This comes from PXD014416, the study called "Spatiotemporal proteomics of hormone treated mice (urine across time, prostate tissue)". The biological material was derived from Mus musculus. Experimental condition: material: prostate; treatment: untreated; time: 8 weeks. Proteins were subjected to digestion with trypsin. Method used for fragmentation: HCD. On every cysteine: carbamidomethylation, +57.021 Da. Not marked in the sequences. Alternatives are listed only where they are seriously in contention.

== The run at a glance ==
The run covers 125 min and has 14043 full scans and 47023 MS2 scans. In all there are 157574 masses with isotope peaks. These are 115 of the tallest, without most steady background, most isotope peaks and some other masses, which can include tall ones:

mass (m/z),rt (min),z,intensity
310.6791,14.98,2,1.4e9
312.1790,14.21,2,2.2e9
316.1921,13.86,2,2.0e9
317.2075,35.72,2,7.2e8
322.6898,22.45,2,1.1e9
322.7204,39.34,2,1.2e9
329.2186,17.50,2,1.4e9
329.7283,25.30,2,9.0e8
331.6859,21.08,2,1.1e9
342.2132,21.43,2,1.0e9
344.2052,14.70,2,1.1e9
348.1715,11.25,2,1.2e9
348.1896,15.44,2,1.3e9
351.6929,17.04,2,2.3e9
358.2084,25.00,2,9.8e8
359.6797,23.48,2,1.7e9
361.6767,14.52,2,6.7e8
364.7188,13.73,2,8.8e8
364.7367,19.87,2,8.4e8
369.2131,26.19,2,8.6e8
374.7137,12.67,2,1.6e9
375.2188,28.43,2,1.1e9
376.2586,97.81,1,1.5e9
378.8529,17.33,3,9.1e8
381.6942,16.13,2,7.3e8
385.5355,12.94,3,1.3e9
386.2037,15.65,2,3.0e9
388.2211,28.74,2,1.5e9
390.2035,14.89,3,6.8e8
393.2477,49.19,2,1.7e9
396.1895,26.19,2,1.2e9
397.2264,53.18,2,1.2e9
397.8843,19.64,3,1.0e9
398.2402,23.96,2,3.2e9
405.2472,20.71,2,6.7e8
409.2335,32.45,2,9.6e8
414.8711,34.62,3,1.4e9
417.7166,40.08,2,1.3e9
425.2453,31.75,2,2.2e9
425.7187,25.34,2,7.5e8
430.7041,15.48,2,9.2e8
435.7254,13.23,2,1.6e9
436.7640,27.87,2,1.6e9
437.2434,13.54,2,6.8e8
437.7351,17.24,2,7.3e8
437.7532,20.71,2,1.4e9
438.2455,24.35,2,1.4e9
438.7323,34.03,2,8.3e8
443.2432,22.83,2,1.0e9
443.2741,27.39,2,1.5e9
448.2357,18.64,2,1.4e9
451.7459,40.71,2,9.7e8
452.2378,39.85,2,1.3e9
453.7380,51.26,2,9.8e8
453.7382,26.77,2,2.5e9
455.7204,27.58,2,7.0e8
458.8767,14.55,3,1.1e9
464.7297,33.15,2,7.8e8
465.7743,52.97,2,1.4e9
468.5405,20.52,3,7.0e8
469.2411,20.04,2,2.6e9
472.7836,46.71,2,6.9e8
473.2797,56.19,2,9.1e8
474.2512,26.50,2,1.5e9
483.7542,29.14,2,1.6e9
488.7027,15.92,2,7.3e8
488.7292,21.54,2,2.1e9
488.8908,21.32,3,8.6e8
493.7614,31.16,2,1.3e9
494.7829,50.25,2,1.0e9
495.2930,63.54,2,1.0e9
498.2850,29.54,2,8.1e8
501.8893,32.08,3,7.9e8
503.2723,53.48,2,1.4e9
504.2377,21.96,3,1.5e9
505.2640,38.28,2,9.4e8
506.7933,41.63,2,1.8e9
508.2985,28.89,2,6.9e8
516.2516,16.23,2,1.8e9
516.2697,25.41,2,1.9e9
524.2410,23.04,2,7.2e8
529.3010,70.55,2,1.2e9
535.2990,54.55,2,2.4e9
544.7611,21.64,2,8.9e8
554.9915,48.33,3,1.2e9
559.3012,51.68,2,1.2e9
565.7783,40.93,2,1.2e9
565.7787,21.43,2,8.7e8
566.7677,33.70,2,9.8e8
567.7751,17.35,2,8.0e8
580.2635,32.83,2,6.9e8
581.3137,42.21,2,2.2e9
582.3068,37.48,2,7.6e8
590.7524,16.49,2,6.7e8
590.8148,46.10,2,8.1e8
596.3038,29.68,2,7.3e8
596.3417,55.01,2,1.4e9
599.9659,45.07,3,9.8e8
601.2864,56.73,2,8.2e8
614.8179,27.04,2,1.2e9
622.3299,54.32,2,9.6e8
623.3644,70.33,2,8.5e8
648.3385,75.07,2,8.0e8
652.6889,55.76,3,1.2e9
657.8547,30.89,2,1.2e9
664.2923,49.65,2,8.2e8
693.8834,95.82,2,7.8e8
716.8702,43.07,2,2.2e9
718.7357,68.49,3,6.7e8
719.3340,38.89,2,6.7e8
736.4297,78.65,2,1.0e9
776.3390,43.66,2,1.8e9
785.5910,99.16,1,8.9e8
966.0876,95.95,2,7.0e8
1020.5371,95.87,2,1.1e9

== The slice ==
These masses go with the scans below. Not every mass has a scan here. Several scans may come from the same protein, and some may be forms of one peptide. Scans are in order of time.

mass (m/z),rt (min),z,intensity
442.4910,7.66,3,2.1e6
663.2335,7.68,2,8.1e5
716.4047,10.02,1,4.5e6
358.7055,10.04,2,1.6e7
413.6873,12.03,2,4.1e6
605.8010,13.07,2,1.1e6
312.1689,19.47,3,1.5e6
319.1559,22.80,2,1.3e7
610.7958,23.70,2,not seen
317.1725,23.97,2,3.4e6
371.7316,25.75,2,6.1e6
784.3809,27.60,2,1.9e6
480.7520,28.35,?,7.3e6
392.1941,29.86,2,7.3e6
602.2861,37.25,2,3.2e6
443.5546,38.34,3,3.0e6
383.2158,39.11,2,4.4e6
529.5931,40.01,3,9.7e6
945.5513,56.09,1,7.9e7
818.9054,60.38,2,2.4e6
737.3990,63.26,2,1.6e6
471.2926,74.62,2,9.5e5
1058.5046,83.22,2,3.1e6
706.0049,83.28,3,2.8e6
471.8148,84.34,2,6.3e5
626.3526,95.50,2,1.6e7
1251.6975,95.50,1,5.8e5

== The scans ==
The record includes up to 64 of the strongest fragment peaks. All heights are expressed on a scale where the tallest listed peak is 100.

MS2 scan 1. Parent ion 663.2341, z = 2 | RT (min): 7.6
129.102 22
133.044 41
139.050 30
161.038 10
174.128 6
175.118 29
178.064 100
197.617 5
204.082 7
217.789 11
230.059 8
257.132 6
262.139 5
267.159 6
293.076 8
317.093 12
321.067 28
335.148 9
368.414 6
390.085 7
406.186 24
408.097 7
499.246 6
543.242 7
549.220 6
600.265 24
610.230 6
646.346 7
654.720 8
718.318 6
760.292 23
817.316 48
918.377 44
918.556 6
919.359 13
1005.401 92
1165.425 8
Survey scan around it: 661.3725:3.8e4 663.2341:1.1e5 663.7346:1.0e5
Ranking:
  CCSTGCGHACR | very high
Fragment ions: 133.04 = a1 | 175.12 = y1 | 293.08 = a2 | 321.07 = b2 | 335.15 = y2 | 390.09 = b3-H2O | 406.19 = y3 | 408.10 = b3 | 543.24 = y4 | 600.27 = y5 | 654.72 = precursor-NH3 2+ | 760.29 = y6 | 817.32 = y7 | 1005.40 = y9 | 1165.43 = y10

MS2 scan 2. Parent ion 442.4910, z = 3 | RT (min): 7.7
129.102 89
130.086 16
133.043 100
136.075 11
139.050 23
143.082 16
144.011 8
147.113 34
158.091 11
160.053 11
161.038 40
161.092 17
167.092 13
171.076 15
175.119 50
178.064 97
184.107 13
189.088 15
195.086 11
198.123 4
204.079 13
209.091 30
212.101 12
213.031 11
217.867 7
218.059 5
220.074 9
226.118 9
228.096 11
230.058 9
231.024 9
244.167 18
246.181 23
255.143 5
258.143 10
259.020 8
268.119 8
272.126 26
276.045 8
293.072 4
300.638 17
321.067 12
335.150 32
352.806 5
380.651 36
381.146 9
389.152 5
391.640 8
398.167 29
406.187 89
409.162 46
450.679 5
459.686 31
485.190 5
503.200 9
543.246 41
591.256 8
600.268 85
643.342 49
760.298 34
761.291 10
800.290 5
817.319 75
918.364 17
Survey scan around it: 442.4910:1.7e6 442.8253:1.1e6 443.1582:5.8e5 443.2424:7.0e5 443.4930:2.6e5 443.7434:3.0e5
The same neutral mass as scan 1, at another charge and at about the same time. The peaks in common include scan 1's b2, y1, y2, y3, y4, y5, y6 and y7.
Ranking:
  CCSTGCGHACR | very high
Fragment ions: 133.04 = a1 | 158.09 = y1-NH3 | 161.09 = internal-ST-CO | 171.08 = internal-ST-H2O | 175.12 = y1 | 189.09 = internal-ST | 195.09 = y3-NH3 2+ | 218.06 = internal-GC | 272.13 = y4 2+ | 293.07 = a2 | 300.64 = y5 2+ | 321.07 = b2 | 335.15 = y2 | 380.65 = y6 2+ | 406.19 = y3 | 409.16 = y7 2+ | 450.68 = y8-H2O 2+ | 459.69 = y8 2+ | 503.20 = y9 2+ | 543.25 = y4 | 600.27 = y5 | 760.30 = y6 | 800.29 = y7-NH3 | 817.32 = y7 | 918.36 = y8

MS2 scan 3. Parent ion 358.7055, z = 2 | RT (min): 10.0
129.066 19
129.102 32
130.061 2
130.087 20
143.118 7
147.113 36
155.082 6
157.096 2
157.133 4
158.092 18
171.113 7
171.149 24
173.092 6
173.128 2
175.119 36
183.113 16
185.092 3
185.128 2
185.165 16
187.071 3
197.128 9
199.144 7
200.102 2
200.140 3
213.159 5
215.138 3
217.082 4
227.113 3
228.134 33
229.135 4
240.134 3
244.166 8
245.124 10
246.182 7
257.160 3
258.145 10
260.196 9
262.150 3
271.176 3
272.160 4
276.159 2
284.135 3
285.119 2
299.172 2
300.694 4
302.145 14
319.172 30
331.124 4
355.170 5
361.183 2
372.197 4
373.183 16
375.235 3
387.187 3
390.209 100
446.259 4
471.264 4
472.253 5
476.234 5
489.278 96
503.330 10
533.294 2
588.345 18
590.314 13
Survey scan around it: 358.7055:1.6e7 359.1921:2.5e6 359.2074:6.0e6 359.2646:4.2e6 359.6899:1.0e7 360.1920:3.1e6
Ranking:
  GAVVAGSR | very high
Fragment ions: 129.07 = b2 | 143.12 = internal-AV-CO | 158.09 = y1-NH3 | 171.11 = internal-AV | 171.15 = internal-VV-CO | 175.12 = y1 | 199.14 = internal-VV | 200.14 = a3 | 228.13 = b3 | 245.12 = y2-NH3 | 262.15 = y2 | 302.15 = y3-NH3 | 319.17 = y3 | 372.20 = y4-H2O | 373.18 = y4-NH3 | 390.21 = y4 | 471.26 = y5-H2O | 472.25 = y5-NH3 | 489.28 = y5 | 588.35 = y6

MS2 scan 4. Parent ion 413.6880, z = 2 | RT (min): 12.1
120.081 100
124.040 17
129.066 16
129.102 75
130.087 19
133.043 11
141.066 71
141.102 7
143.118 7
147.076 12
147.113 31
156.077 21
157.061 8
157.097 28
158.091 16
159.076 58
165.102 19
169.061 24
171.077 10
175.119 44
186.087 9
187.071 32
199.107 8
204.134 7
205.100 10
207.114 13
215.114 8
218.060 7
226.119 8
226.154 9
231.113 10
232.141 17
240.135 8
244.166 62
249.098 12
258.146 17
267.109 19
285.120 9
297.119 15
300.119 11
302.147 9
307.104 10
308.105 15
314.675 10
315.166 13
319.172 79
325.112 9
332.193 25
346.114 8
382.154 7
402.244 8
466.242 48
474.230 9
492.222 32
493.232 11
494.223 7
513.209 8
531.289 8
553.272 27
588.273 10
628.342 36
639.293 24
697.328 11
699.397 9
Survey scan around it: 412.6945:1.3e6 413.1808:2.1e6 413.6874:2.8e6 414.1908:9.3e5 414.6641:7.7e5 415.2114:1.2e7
Ranking:
  EGSSFSGR | very high
Fragment ions: 120.08 = Imm-F | 158.09 = y1-NH3 | 159.08 = a2 | 169.06 = b2-H2O | 175.12 = y1 | 187.07 = b2 | 215.11 = y2-NH3 | 232.14 = y2 | 302.15 = y3-NH3 | 319.17 = y3 | 466.24 = y4 | 553.27 = y5 | 697.33 = y7

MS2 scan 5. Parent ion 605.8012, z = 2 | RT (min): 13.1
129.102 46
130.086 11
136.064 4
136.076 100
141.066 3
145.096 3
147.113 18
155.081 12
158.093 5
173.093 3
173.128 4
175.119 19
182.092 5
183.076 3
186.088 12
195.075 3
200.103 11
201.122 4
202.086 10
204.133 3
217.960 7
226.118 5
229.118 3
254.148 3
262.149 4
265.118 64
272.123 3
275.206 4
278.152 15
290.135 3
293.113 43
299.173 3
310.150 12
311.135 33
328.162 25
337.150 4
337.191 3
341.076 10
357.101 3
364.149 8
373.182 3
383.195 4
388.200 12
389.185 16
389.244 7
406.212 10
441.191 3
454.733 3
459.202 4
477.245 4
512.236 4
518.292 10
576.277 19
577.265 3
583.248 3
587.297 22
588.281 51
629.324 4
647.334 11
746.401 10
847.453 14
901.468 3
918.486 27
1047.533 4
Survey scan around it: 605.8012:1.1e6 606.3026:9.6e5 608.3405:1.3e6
Ranking:
  YEATVEENKK | very high
Fragment ions: 129.10 = y1-H2O | 130.09 = y1-NH3 | 136.08 = Imm-Y | 145.10 = internal-AT-CO | 147.11 = y1 | 155.08 = internal-AT-H2O | 173.09 = internal-AT | 173.13 = internal-TV-CO | 201.12 = internal-TV | 229.12 = internal-VE | 265.12 = a2 | 275.21 = y2 | 293.11 = b2 | 364.15 = b3 | 518.29 = y4 | 629.32 = y5-H2O | 647.33 = y5 | 746.40 = y6 | 847.45 = y7 | 901.47 = y8-NH3 | 918.49 = y8 | 1047.53 = y9

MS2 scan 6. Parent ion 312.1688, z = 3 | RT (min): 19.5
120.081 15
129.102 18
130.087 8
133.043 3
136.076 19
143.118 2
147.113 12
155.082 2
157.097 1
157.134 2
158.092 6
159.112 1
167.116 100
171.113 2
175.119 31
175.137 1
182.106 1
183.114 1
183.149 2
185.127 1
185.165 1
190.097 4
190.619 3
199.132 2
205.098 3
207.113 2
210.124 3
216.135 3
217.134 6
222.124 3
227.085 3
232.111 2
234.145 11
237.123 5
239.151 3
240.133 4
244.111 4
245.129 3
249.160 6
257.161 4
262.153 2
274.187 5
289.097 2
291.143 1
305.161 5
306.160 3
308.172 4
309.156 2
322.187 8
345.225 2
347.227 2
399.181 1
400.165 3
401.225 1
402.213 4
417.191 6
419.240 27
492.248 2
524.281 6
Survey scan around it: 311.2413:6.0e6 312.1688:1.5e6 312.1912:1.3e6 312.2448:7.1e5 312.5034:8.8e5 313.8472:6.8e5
Ranking:
  KQCVPFR | very high
Fragment ions: 120.08 = b2-H2O 2+ | 133.04 = Imm-C(cam) | 158.09 = y1-NH3 | 175.12 = y1 | 210.12 = y3 2+ | 239.15 = b2-H2O | 240.13 = b2-NH3 | 257.16 = b2 | 305.16 = y2-NH3 | 322.19 = y2 | 399.18 = b3-H2O | 400.17 = b3-NH3 | 402.21 = y3-NH3 | 417.19 = b3 | 419.24 = y3

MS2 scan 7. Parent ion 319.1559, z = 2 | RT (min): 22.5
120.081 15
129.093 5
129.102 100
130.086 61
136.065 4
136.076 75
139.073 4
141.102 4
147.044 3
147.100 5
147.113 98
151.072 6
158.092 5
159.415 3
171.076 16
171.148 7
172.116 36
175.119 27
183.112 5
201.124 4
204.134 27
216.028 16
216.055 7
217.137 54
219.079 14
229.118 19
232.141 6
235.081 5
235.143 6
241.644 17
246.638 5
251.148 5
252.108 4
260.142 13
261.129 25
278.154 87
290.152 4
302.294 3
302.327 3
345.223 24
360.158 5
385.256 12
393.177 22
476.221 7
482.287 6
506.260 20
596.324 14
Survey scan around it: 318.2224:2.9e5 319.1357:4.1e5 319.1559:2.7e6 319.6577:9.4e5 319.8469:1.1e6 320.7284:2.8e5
Ranking: not identified

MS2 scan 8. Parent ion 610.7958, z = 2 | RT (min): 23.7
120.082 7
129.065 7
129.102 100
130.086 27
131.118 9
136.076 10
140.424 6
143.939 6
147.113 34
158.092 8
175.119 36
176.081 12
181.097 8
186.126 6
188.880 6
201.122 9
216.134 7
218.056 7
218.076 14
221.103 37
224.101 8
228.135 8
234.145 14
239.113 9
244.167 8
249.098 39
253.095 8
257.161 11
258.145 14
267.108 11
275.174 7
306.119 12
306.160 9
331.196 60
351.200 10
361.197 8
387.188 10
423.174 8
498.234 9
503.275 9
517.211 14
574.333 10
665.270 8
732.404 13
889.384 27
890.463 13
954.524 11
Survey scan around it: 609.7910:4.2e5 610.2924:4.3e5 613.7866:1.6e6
Ranking: unidentified

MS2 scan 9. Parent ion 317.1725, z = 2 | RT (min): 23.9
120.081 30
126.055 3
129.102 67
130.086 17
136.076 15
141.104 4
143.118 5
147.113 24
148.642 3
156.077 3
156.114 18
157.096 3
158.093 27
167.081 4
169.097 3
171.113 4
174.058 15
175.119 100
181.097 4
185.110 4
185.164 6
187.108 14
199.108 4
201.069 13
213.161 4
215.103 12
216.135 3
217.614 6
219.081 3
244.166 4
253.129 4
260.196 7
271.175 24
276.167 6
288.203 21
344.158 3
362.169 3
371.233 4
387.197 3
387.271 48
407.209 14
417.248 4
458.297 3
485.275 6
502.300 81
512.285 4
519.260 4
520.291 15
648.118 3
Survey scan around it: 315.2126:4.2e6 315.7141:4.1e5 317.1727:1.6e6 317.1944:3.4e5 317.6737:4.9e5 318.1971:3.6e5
Ranking: no reliable match

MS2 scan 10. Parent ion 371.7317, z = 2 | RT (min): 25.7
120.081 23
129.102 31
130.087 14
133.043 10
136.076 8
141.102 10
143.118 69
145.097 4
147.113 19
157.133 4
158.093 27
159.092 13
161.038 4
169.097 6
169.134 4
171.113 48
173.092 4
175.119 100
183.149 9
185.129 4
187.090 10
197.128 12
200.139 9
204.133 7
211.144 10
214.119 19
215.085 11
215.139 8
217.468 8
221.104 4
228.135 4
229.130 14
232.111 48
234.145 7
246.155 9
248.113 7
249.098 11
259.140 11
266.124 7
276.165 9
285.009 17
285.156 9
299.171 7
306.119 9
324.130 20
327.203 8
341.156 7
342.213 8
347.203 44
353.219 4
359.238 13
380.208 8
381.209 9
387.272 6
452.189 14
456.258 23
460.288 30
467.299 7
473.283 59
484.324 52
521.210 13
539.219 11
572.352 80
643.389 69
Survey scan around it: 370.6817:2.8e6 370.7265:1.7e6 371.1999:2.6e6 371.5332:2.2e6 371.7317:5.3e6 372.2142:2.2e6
Ranking:
  VAVNLAR | very high
Fragment ions: 143.12 = a2 | 157.13 = internal-LA-CO | 158.09 = y1-NH3 | 171.11 = b2 | 175.12 = y1 | 185.13 = internal-LA | 200.14 = internal-NL-CO | 214.12 = internal-VN | 228.14 = internal-NL | 229.13 = y2-NH3 | 246.16 = y2 | 285.16 = internal-AVN | 299.17 = internal-NLA | 327.20 = internal-VNL | 342.21 = y3-NH3 | 359.24 = y3 | 456.26 = y4-NH3 | 473.28 = y4 | 572.35 = y5 | 643.39 = y6

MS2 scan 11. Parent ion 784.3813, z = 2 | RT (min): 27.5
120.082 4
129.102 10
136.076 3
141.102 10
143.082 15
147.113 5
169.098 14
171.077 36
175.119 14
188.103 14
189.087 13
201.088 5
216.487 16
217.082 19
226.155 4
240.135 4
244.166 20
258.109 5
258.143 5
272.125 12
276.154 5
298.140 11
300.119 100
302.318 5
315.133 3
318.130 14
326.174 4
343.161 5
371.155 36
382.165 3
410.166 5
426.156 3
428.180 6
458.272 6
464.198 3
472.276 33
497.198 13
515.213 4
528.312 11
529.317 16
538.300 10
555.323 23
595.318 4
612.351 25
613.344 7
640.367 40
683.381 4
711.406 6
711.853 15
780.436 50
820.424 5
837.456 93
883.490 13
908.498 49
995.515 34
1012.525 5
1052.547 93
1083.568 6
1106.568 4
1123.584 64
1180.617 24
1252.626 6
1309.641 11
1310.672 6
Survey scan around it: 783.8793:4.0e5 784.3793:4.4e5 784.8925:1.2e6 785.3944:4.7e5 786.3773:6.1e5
Ranking:
  EAGGRYLCMASVPR via the M+1 peak | very low
Fragment ions: 136.08 = Imm-Y | 175.12 = y1 | 201.09 = b2 | 258.11 = b3 | 315.13 = b4 | 458.27 = y4 | 529.32 = y5 | 1252.63 = y10 | 1309.64 = y11

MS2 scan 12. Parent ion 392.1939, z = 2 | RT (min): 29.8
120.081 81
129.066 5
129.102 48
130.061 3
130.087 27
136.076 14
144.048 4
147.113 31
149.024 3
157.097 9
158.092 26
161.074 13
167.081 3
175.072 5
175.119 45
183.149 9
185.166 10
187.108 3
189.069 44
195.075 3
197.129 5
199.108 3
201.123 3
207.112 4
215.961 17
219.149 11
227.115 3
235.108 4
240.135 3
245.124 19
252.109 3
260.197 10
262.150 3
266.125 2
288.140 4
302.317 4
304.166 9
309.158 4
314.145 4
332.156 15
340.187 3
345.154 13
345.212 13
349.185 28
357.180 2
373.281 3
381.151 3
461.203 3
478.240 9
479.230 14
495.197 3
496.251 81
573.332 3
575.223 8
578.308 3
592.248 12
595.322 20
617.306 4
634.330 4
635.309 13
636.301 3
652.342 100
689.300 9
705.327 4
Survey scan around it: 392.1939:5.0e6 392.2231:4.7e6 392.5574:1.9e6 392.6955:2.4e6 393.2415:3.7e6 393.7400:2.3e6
Ranking:
  MGVFSSR | very high
Fragment ions: 120.08 = Imm-F | 129.10 = internal-GV-CO | 157.10 = internal-GV | 158.09 = y1-NH3 | 161.07 = a2 | 175.07 = internal-SS | 175.12 = y1 | 189.07 = b2 | 207.11 = internal-FS-CO | 235.11 = internal-FS | 245.12 = y2-NH3 | 262.15 = y2 | 288.14 = b3 | 304.17 = internal-GVF | 332.16 = y3-NH3 | 349.19 = y3 | 478.24 = y4-H2O | 479.23 = y4-NH3 | 496.25 = y4 | 595.32 = y5 | 634.33 = y6-H2O | 635.31 = y6-NH3 | 652.34 = y6

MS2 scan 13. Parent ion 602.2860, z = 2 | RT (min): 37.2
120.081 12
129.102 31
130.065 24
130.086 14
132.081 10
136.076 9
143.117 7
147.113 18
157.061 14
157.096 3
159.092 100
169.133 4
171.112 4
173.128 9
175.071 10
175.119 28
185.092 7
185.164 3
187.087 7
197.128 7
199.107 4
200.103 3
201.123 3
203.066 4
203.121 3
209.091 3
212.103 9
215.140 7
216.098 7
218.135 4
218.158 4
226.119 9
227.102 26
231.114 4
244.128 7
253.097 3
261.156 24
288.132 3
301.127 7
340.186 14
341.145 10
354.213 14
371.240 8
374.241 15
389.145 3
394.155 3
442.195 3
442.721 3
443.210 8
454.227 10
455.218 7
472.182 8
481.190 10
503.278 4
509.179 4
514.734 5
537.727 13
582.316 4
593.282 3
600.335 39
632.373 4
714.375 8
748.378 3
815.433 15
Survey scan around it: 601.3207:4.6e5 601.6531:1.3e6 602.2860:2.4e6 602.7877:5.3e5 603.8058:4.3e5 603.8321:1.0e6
Ranking:
  SDWTNPEINK | very high
Fragment ions: 129.10 = y1-H2O | 130.09 = y1-NH3 | 147.11 = y1 | 159.09 = Imm-W | 175.07 = a2 | 199.11 = internal-PE-CO | 203.07 = b2 | 209.09 = internal-PE-H2O | 212.10 = internal-NP | 216.10 = internal-TN | 227.10 = internal-PE | 244.13 = y2-NH3 | 261.16 = y2 | 288.13 = internal-WT | 340.19 = internal-PEI | 341.15 = internal-NPE | 374.24 = y3 | 389.15 = b3 | 442.20 = internal-TNPE | 454.23 = internal-NPEI | 472.18 = b4-H2O | 503.28 = y4 | 582.32 = y5-H2O | 593.28 = precursor-H2O 2+ | 600.34 = y5 | 714.38 = y6 | 815.43 = y7

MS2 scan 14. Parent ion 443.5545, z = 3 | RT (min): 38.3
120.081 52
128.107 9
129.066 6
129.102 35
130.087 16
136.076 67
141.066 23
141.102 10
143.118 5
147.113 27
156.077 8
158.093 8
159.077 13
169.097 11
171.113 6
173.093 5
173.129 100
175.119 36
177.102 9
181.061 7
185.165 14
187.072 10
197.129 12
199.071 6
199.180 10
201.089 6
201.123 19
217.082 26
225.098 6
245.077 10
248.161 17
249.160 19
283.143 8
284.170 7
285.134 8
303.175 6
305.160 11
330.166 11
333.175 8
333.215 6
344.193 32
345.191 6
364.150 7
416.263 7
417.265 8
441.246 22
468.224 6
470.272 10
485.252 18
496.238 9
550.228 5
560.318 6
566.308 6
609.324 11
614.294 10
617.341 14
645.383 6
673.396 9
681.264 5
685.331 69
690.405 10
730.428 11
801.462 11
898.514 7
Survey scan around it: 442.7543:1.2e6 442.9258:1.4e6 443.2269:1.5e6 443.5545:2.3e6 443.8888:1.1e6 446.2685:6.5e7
Ranking:
  ADEDPALFHSVK | very high
Fragment ions: 120.08 = Imm-F | 129.10 = y1-H2O | 130.09 = y1-NH3 | 147.11 = y1 | 159.08 = a2 | 187.07 = b2 | 333.22 = y3 | 441.25 = y8-NH3 2+ | 470.27 = y4 | 485.25 = internal-LFHS | 566.31 = internal-PALFH | 617.34 = y5 | 730.43 = y6 | 801.46 = y7 | 898.51 = y8

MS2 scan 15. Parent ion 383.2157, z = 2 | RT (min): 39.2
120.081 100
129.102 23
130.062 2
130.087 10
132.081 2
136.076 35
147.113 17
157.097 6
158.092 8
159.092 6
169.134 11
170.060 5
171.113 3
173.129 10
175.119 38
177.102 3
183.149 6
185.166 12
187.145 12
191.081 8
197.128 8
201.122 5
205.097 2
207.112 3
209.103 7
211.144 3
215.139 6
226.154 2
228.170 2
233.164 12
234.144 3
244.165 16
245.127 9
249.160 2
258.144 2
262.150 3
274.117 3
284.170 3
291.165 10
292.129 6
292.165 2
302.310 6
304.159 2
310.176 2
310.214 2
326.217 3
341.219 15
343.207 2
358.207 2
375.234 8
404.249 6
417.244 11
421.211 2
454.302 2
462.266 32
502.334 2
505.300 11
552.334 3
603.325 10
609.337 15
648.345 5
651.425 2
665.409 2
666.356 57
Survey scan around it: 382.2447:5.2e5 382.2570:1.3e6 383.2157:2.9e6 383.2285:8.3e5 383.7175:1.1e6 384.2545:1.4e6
Ranking:
  VGFSLSR | very high
Fragment ions: 120.08 = Imm-F | 129.10 = a2 | 157.10 = b2 | 158.09 = y1-NH3 | 173.13 = internal-SL-CO | 175.12 = y1 | 177.10 = internal-GF-CO | 201.12 = internal-SL | 205.10 = internal-GF | 245.13 = y2-NH3 | 262.15 = y2 | 274.12 = internal-GFS-H2O | 292.13 = internal-GFS | 358.21 = y3-NH3 | 375.23 = y3 | 462.27 = y4 | 609.34 = y5 | 648.35 = y6-H2O | 666.36 = y6

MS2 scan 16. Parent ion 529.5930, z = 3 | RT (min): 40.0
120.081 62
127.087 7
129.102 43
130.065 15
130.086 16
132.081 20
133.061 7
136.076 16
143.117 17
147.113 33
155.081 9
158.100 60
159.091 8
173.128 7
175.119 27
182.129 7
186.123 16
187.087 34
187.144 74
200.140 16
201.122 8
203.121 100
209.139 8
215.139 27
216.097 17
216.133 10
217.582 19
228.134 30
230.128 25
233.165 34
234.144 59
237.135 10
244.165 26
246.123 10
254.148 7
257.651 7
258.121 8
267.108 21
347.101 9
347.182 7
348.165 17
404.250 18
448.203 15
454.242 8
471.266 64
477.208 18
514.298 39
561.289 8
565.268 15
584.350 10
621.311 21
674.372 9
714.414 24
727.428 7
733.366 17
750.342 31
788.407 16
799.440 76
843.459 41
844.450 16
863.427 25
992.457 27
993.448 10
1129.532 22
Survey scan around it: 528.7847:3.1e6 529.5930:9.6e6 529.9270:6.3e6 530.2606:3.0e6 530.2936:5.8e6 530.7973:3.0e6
Ranking:
  MVQVHELGCEGISK | very high
Fragment ions: 129.10 = y1-H2O | 130.09 = y1-NH3 | 147.11 = y1 | 203.12 = a2 | 216.13 = y2-H2O | 234.14 = y2 | 347.10 = internal-GCE | 404.25 = y4 | 565.27 = y10 2+ | 750.34 = y7 | 863.43 = y8 | 1129.53 = y10

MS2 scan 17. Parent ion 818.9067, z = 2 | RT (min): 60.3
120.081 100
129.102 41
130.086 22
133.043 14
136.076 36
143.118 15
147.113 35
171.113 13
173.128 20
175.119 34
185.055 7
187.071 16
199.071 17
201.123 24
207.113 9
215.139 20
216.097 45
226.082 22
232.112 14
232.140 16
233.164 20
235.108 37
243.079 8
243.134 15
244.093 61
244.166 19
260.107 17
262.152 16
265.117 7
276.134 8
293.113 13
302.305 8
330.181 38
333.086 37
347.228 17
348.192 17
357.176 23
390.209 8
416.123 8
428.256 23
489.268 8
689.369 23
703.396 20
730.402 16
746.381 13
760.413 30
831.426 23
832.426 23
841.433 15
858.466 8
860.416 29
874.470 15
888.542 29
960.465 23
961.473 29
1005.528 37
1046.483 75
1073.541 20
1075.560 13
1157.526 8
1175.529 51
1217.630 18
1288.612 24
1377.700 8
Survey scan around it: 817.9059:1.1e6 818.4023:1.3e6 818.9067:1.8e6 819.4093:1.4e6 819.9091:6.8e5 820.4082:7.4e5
Ranking:
  VCGDTVFQLQENVK | high
Fragment ions: 120.08 = Imm-F | 129.10 = y1-H2O | 130.09 = y1-NH3 | 133.04 = Imm-C(cam) | 147.11 = y1 | 232.11 = a2 | 260.11 = b2 | 489.27 = y4 | 730.40 = y6 | 841.43 = y7-NH3 | 858.47 = y7 | 1005.53 = y8 | 1377.70 = y12
Probably co-isolated: ISFLEGENNELQSR, charge 2, m/z 818.40; its peaks: 175.12 = y1 | 201.12 = b2 | 262.15 = y2 | 348.19 = b3 | 390.21 = y3 | 746.38 = y6 | 860.42 = y7 | 1046.48 = y9 | 1175.53 = y10 | 1288.61 = y11

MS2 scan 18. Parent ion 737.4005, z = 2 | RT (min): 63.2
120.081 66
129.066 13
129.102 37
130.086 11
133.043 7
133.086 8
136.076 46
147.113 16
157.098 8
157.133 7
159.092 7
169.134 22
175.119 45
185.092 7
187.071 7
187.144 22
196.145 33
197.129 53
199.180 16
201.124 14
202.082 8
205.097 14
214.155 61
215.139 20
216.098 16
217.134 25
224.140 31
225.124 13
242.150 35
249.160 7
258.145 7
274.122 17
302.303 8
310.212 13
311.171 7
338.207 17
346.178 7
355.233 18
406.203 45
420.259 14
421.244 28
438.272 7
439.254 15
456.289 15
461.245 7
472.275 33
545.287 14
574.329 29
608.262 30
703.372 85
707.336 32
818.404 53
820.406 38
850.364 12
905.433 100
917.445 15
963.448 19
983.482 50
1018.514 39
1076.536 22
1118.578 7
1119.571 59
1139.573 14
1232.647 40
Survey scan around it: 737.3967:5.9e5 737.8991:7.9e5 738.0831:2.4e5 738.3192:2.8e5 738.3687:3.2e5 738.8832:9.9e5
Ranking: no confident match

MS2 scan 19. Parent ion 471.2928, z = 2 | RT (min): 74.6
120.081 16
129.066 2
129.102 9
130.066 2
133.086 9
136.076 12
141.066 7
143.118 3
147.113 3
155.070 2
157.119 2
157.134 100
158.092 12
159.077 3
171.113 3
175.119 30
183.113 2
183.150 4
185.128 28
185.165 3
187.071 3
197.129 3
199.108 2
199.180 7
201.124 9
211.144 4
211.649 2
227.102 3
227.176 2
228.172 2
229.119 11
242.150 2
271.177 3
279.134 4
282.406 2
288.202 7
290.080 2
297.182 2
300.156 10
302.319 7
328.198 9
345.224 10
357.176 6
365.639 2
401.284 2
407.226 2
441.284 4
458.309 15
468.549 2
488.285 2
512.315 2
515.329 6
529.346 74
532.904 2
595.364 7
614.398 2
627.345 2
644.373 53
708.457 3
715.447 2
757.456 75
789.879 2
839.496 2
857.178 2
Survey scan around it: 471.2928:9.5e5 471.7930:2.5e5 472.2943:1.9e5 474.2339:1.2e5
Ranking:
  AILDALGLR | very high
Fragment ions: 143.12 = internal-LG-CO | 157.13 = a2 | 158.09 = y1-NH3 | 159.08 = internal-DA-CO | 171.11 = internal-LG | 175.12 = y1 | 185.13 = b2 | 187.07 = internal-DA | 199.18 = internal-IL-CO | 201.12 = internal-LD-CO | 227.18 = internal-IL | 229.12 = internal-LD | 242.15 = internal-ALG | 271.18 = y2-NH3 | 288.20 = y2 | 300.16 = internal-LDA | 328.20 = y3-NH3 | 345.22 = y3 | 357.18 = internal-DALG | 441.28 = y4-NH3 | 458.31 = y4 | 512.32 = y5-NH3 | 529.35 = y5 | 627.35 = y6-NH3 | 644.37 = y6 | 757.46 = y7

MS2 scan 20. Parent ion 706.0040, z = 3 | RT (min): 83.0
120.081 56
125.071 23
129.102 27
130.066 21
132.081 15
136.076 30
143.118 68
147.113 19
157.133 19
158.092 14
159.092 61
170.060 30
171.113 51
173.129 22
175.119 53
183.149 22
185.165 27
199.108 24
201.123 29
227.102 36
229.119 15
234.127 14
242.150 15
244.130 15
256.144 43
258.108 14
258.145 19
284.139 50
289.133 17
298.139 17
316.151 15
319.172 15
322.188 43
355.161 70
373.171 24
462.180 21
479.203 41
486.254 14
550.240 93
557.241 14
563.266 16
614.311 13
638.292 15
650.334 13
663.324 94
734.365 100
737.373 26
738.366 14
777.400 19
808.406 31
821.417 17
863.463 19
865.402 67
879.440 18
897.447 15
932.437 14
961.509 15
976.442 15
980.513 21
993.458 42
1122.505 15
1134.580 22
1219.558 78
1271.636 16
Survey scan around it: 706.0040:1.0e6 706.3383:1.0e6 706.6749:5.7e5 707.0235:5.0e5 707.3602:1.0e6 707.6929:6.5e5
Ranking:
  GLSDLQPWPEQMAIACGSR | very high
Fragment ions: 143.12 = a2 | 158.09 = y1-NH3 | 159.09 = Imm-W | 171.11 = b2 | 173.13 = internal-LS-CO | 175.12 = y1 | 199.11 = internal-PE-CO | 201.12 = internal-LS | 227.10 = internal-PE | 229.12 = internal-DL | 242.15 = internal-LQ | 256.14 = internal-PW-CO | 258.11 = internal-EQ | 258.15 = b3 | 284.14 = internal-PW | 298.14 = internal-LSD-H2O | 316.15 = internal-LSD | 319.17 = y3 | 355.16 = b4-H2O | 373.17 = b4 | 462.18 = y4-NH3 | 479.20 = y4 | 486.25 = b5 | 550.24 = y5 | 557.24 = internal-PEQMA | 614.31 = b6 | 638.29 = internal-PWPEQ | 663.32 = y6 | 734.37 = y7 | 865.40 = y8 | 879.44 = b8-H2O | 897.45 = b8 | 976.44 = y9-NH3 | 993.46 = y9 | 1122.51 = y10 | 1219.56 = y11

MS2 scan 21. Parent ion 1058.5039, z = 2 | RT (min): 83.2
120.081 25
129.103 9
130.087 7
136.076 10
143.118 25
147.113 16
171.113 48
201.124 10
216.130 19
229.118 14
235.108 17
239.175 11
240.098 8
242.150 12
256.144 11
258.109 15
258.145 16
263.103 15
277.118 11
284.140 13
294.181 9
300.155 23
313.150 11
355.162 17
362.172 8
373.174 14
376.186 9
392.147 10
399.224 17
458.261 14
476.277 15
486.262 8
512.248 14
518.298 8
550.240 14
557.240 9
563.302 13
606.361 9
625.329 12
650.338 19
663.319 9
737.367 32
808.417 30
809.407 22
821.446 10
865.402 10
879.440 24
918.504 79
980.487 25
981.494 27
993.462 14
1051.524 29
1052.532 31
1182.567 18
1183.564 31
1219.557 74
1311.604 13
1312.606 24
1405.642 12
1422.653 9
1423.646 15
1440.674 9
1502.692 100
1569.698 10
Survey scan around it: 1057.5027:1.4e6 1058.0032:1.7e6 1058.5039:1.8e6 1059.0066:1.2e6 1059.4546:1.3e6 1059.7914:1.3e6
Same neutral mass as scan 20, in a different charge state and at about the same time. Shared peaks include that scan's b3, b4, b5, y5, y6, y8, y9 and y11.
Ranking:
  GLSDLQPWPEQMAIACGSR | very high
Fragment ions: 143.12 = a2 | 171.11 = b2 | 258.15 = b3 | 355.16 = b4-H2O | 373.17 = b4 | 458.26 = a5 | 486.26 = b5 | 550.24 = y5 | 557.24 = internal-PEQMA | 663.32 = y6 | 865.40 = y8 | 879.44 = b8-H2O | 993.46 = y9 | 1219.56 = y11 | 1405.64 = y12 | 1502.69 = y13

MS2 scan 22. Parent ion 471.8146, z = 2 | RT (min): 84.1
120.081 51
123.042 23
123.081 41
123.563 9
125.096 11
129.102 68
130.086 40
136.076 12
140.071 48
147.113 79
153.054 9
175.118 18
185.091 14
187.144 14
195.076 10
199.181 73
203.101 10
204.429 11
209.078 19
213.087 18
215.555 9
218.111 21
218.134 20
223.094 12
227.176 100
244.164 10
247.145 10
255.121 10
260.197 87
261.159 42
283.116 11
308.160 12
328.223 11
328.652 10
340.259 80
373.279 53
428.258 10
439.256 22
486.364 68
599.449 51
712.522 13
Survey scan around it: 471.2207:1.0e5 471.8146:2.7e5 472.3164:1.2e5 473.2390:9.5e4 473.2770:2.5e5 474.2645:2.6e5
Ranking:
  ETLLLLLK | very high
Fragment ions: 129.10 = y1-H2O | 130.09 = y1-NH3 | 147.11 = y1 | 203.10 = a2 | 213.09 = b2-H2O | 260.20 = y2 | 328.22 = internal-TLL | 340.26 = internal-LLL | 373.28 = y3 | 439.26 = b4-H2O | 486.36 = y4 | 599.45 = y5 | 712.52 = y6

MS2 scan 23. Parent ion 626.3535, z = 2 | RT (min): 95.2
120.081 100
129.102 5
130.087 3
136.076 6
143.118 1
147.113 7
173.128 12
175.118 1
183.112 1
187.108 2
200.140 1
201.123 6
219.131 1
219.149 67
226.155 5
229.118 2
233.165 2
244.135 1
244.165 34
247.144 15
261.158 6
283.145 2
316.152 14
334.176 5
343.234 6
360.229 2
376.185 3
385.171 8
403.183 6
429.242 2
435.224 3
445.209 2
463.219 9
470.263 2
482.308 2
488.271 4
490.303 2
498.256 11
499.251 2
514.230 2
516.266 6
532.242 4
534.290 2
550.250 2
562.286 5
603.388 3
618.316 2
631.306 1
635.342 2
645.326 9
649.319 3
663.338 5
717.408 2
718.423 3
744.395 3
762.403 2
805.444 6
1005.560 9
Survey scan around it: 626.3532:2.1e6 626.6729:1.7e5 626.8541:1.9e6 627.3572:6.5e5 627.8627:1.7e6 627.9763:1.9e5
Ranking:
  FVSISDLFVPK | very high
Fragment ions: 120.08 = Imm-F | 129.10 = y1-H2O | 130.09 = y1-NH3 | 147.11 = y1 | 173.13 = internal-SI-CO | 183.11 = internal-SI-H2O | 187.11 = internal-VS | 201.12 = internal-SI | 219.15 = a2 | 226.16 = y2-H2O | 229.12 = internal-DL | 233.17 = internal-LF-CO | 244.17 = y2 | 247.14 = b2 | 261.16 = internal-LF | 316.15 = internal-ISD | 334.18 = b3 | 343.23 = y3 | 360.23 = internal-LFV | 376.19 = internal-DLF | 403.18 = internal-SISD | 463.22 = internal-SDLF | 490.30 = y4 | 534.29 = b5 | 603.39 = y5 | 631.31 = b6-H2O | 649.32 = b6 | 744.40 = b7-H2O | 762.40 = b7 | 805.44 = y7 | 1005.56 = y9

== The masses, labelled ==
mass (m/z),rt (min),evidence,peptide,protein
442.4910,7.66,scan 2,CCSTGCGHACR,Wfdc3
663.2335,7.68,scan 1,CCSTGCGHACR,Wfdc3
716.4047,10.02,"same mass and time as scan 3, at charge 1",GAVVAGSR,Sars1
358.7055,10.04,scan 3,GAVVAGSR,Sars1
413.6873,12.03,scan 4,EGSSFSGR,Apmap
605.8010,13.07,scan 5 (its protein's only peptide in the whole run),YEATVEENKK,Mycbp (rests on one peptide)
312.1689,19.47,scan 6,KQCVPFR,Rpl17
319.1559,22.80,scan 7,no label,-
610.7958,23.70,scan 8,no label,-
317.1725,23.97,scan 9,no label,-
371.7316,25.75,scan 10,VAVNLAR,Gpr108
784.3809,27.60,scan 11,EAGGRYLCMASVPR via the M+1 peak (only a guess),"Mcam, if the peptide is right"
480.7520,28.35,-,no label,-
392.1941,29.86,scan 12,MGVFSSR,Alg5
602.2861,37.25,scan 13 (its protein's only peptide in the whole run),SDWTNPEINK,Emc8 (rests on one peptide)
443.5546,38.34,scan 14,ADEDPALFHSVK,Pitpnb
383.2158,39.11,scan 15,VGFSLSR,Gpr108
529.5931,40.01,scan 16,MVQVHELGCEGISK,Sec23a
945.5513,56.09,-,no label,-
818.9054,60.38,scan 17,VCGDTVFQLQENVK,Itga7
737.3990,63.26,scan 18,no label,-
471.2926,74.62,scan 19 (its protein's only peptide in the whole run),AILDALGLR,D17h6s53e (rests on one peptide)
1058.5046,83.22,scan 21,GLSDLQPWPEQMAIACGSR,Alg5
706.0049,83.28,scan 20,GLSDLQPWPEQMAIACGSR,Alg5
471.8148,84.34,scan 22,ETLLLLLK,Vwa5a
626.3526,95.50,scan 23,FVSISDLFVPK,Gdi2
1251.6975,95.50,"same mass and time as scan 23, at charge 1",FVSISDLFVPK,Gdi2

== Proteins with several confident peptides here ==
- Scans 10 and 15: 2 peptides of Protein GPR108 (Gpr108, Q91WD0). These scans cover residues 83-89 and 460-466 of its 569 residues.
- Scans 12, 20 and 21: 2 peptides of Dolichyl-phosphate beta-glucosyltransferase (Alg5, Q9DB25). These scans cover residues 149-155 and 179-197 of its 324 residues.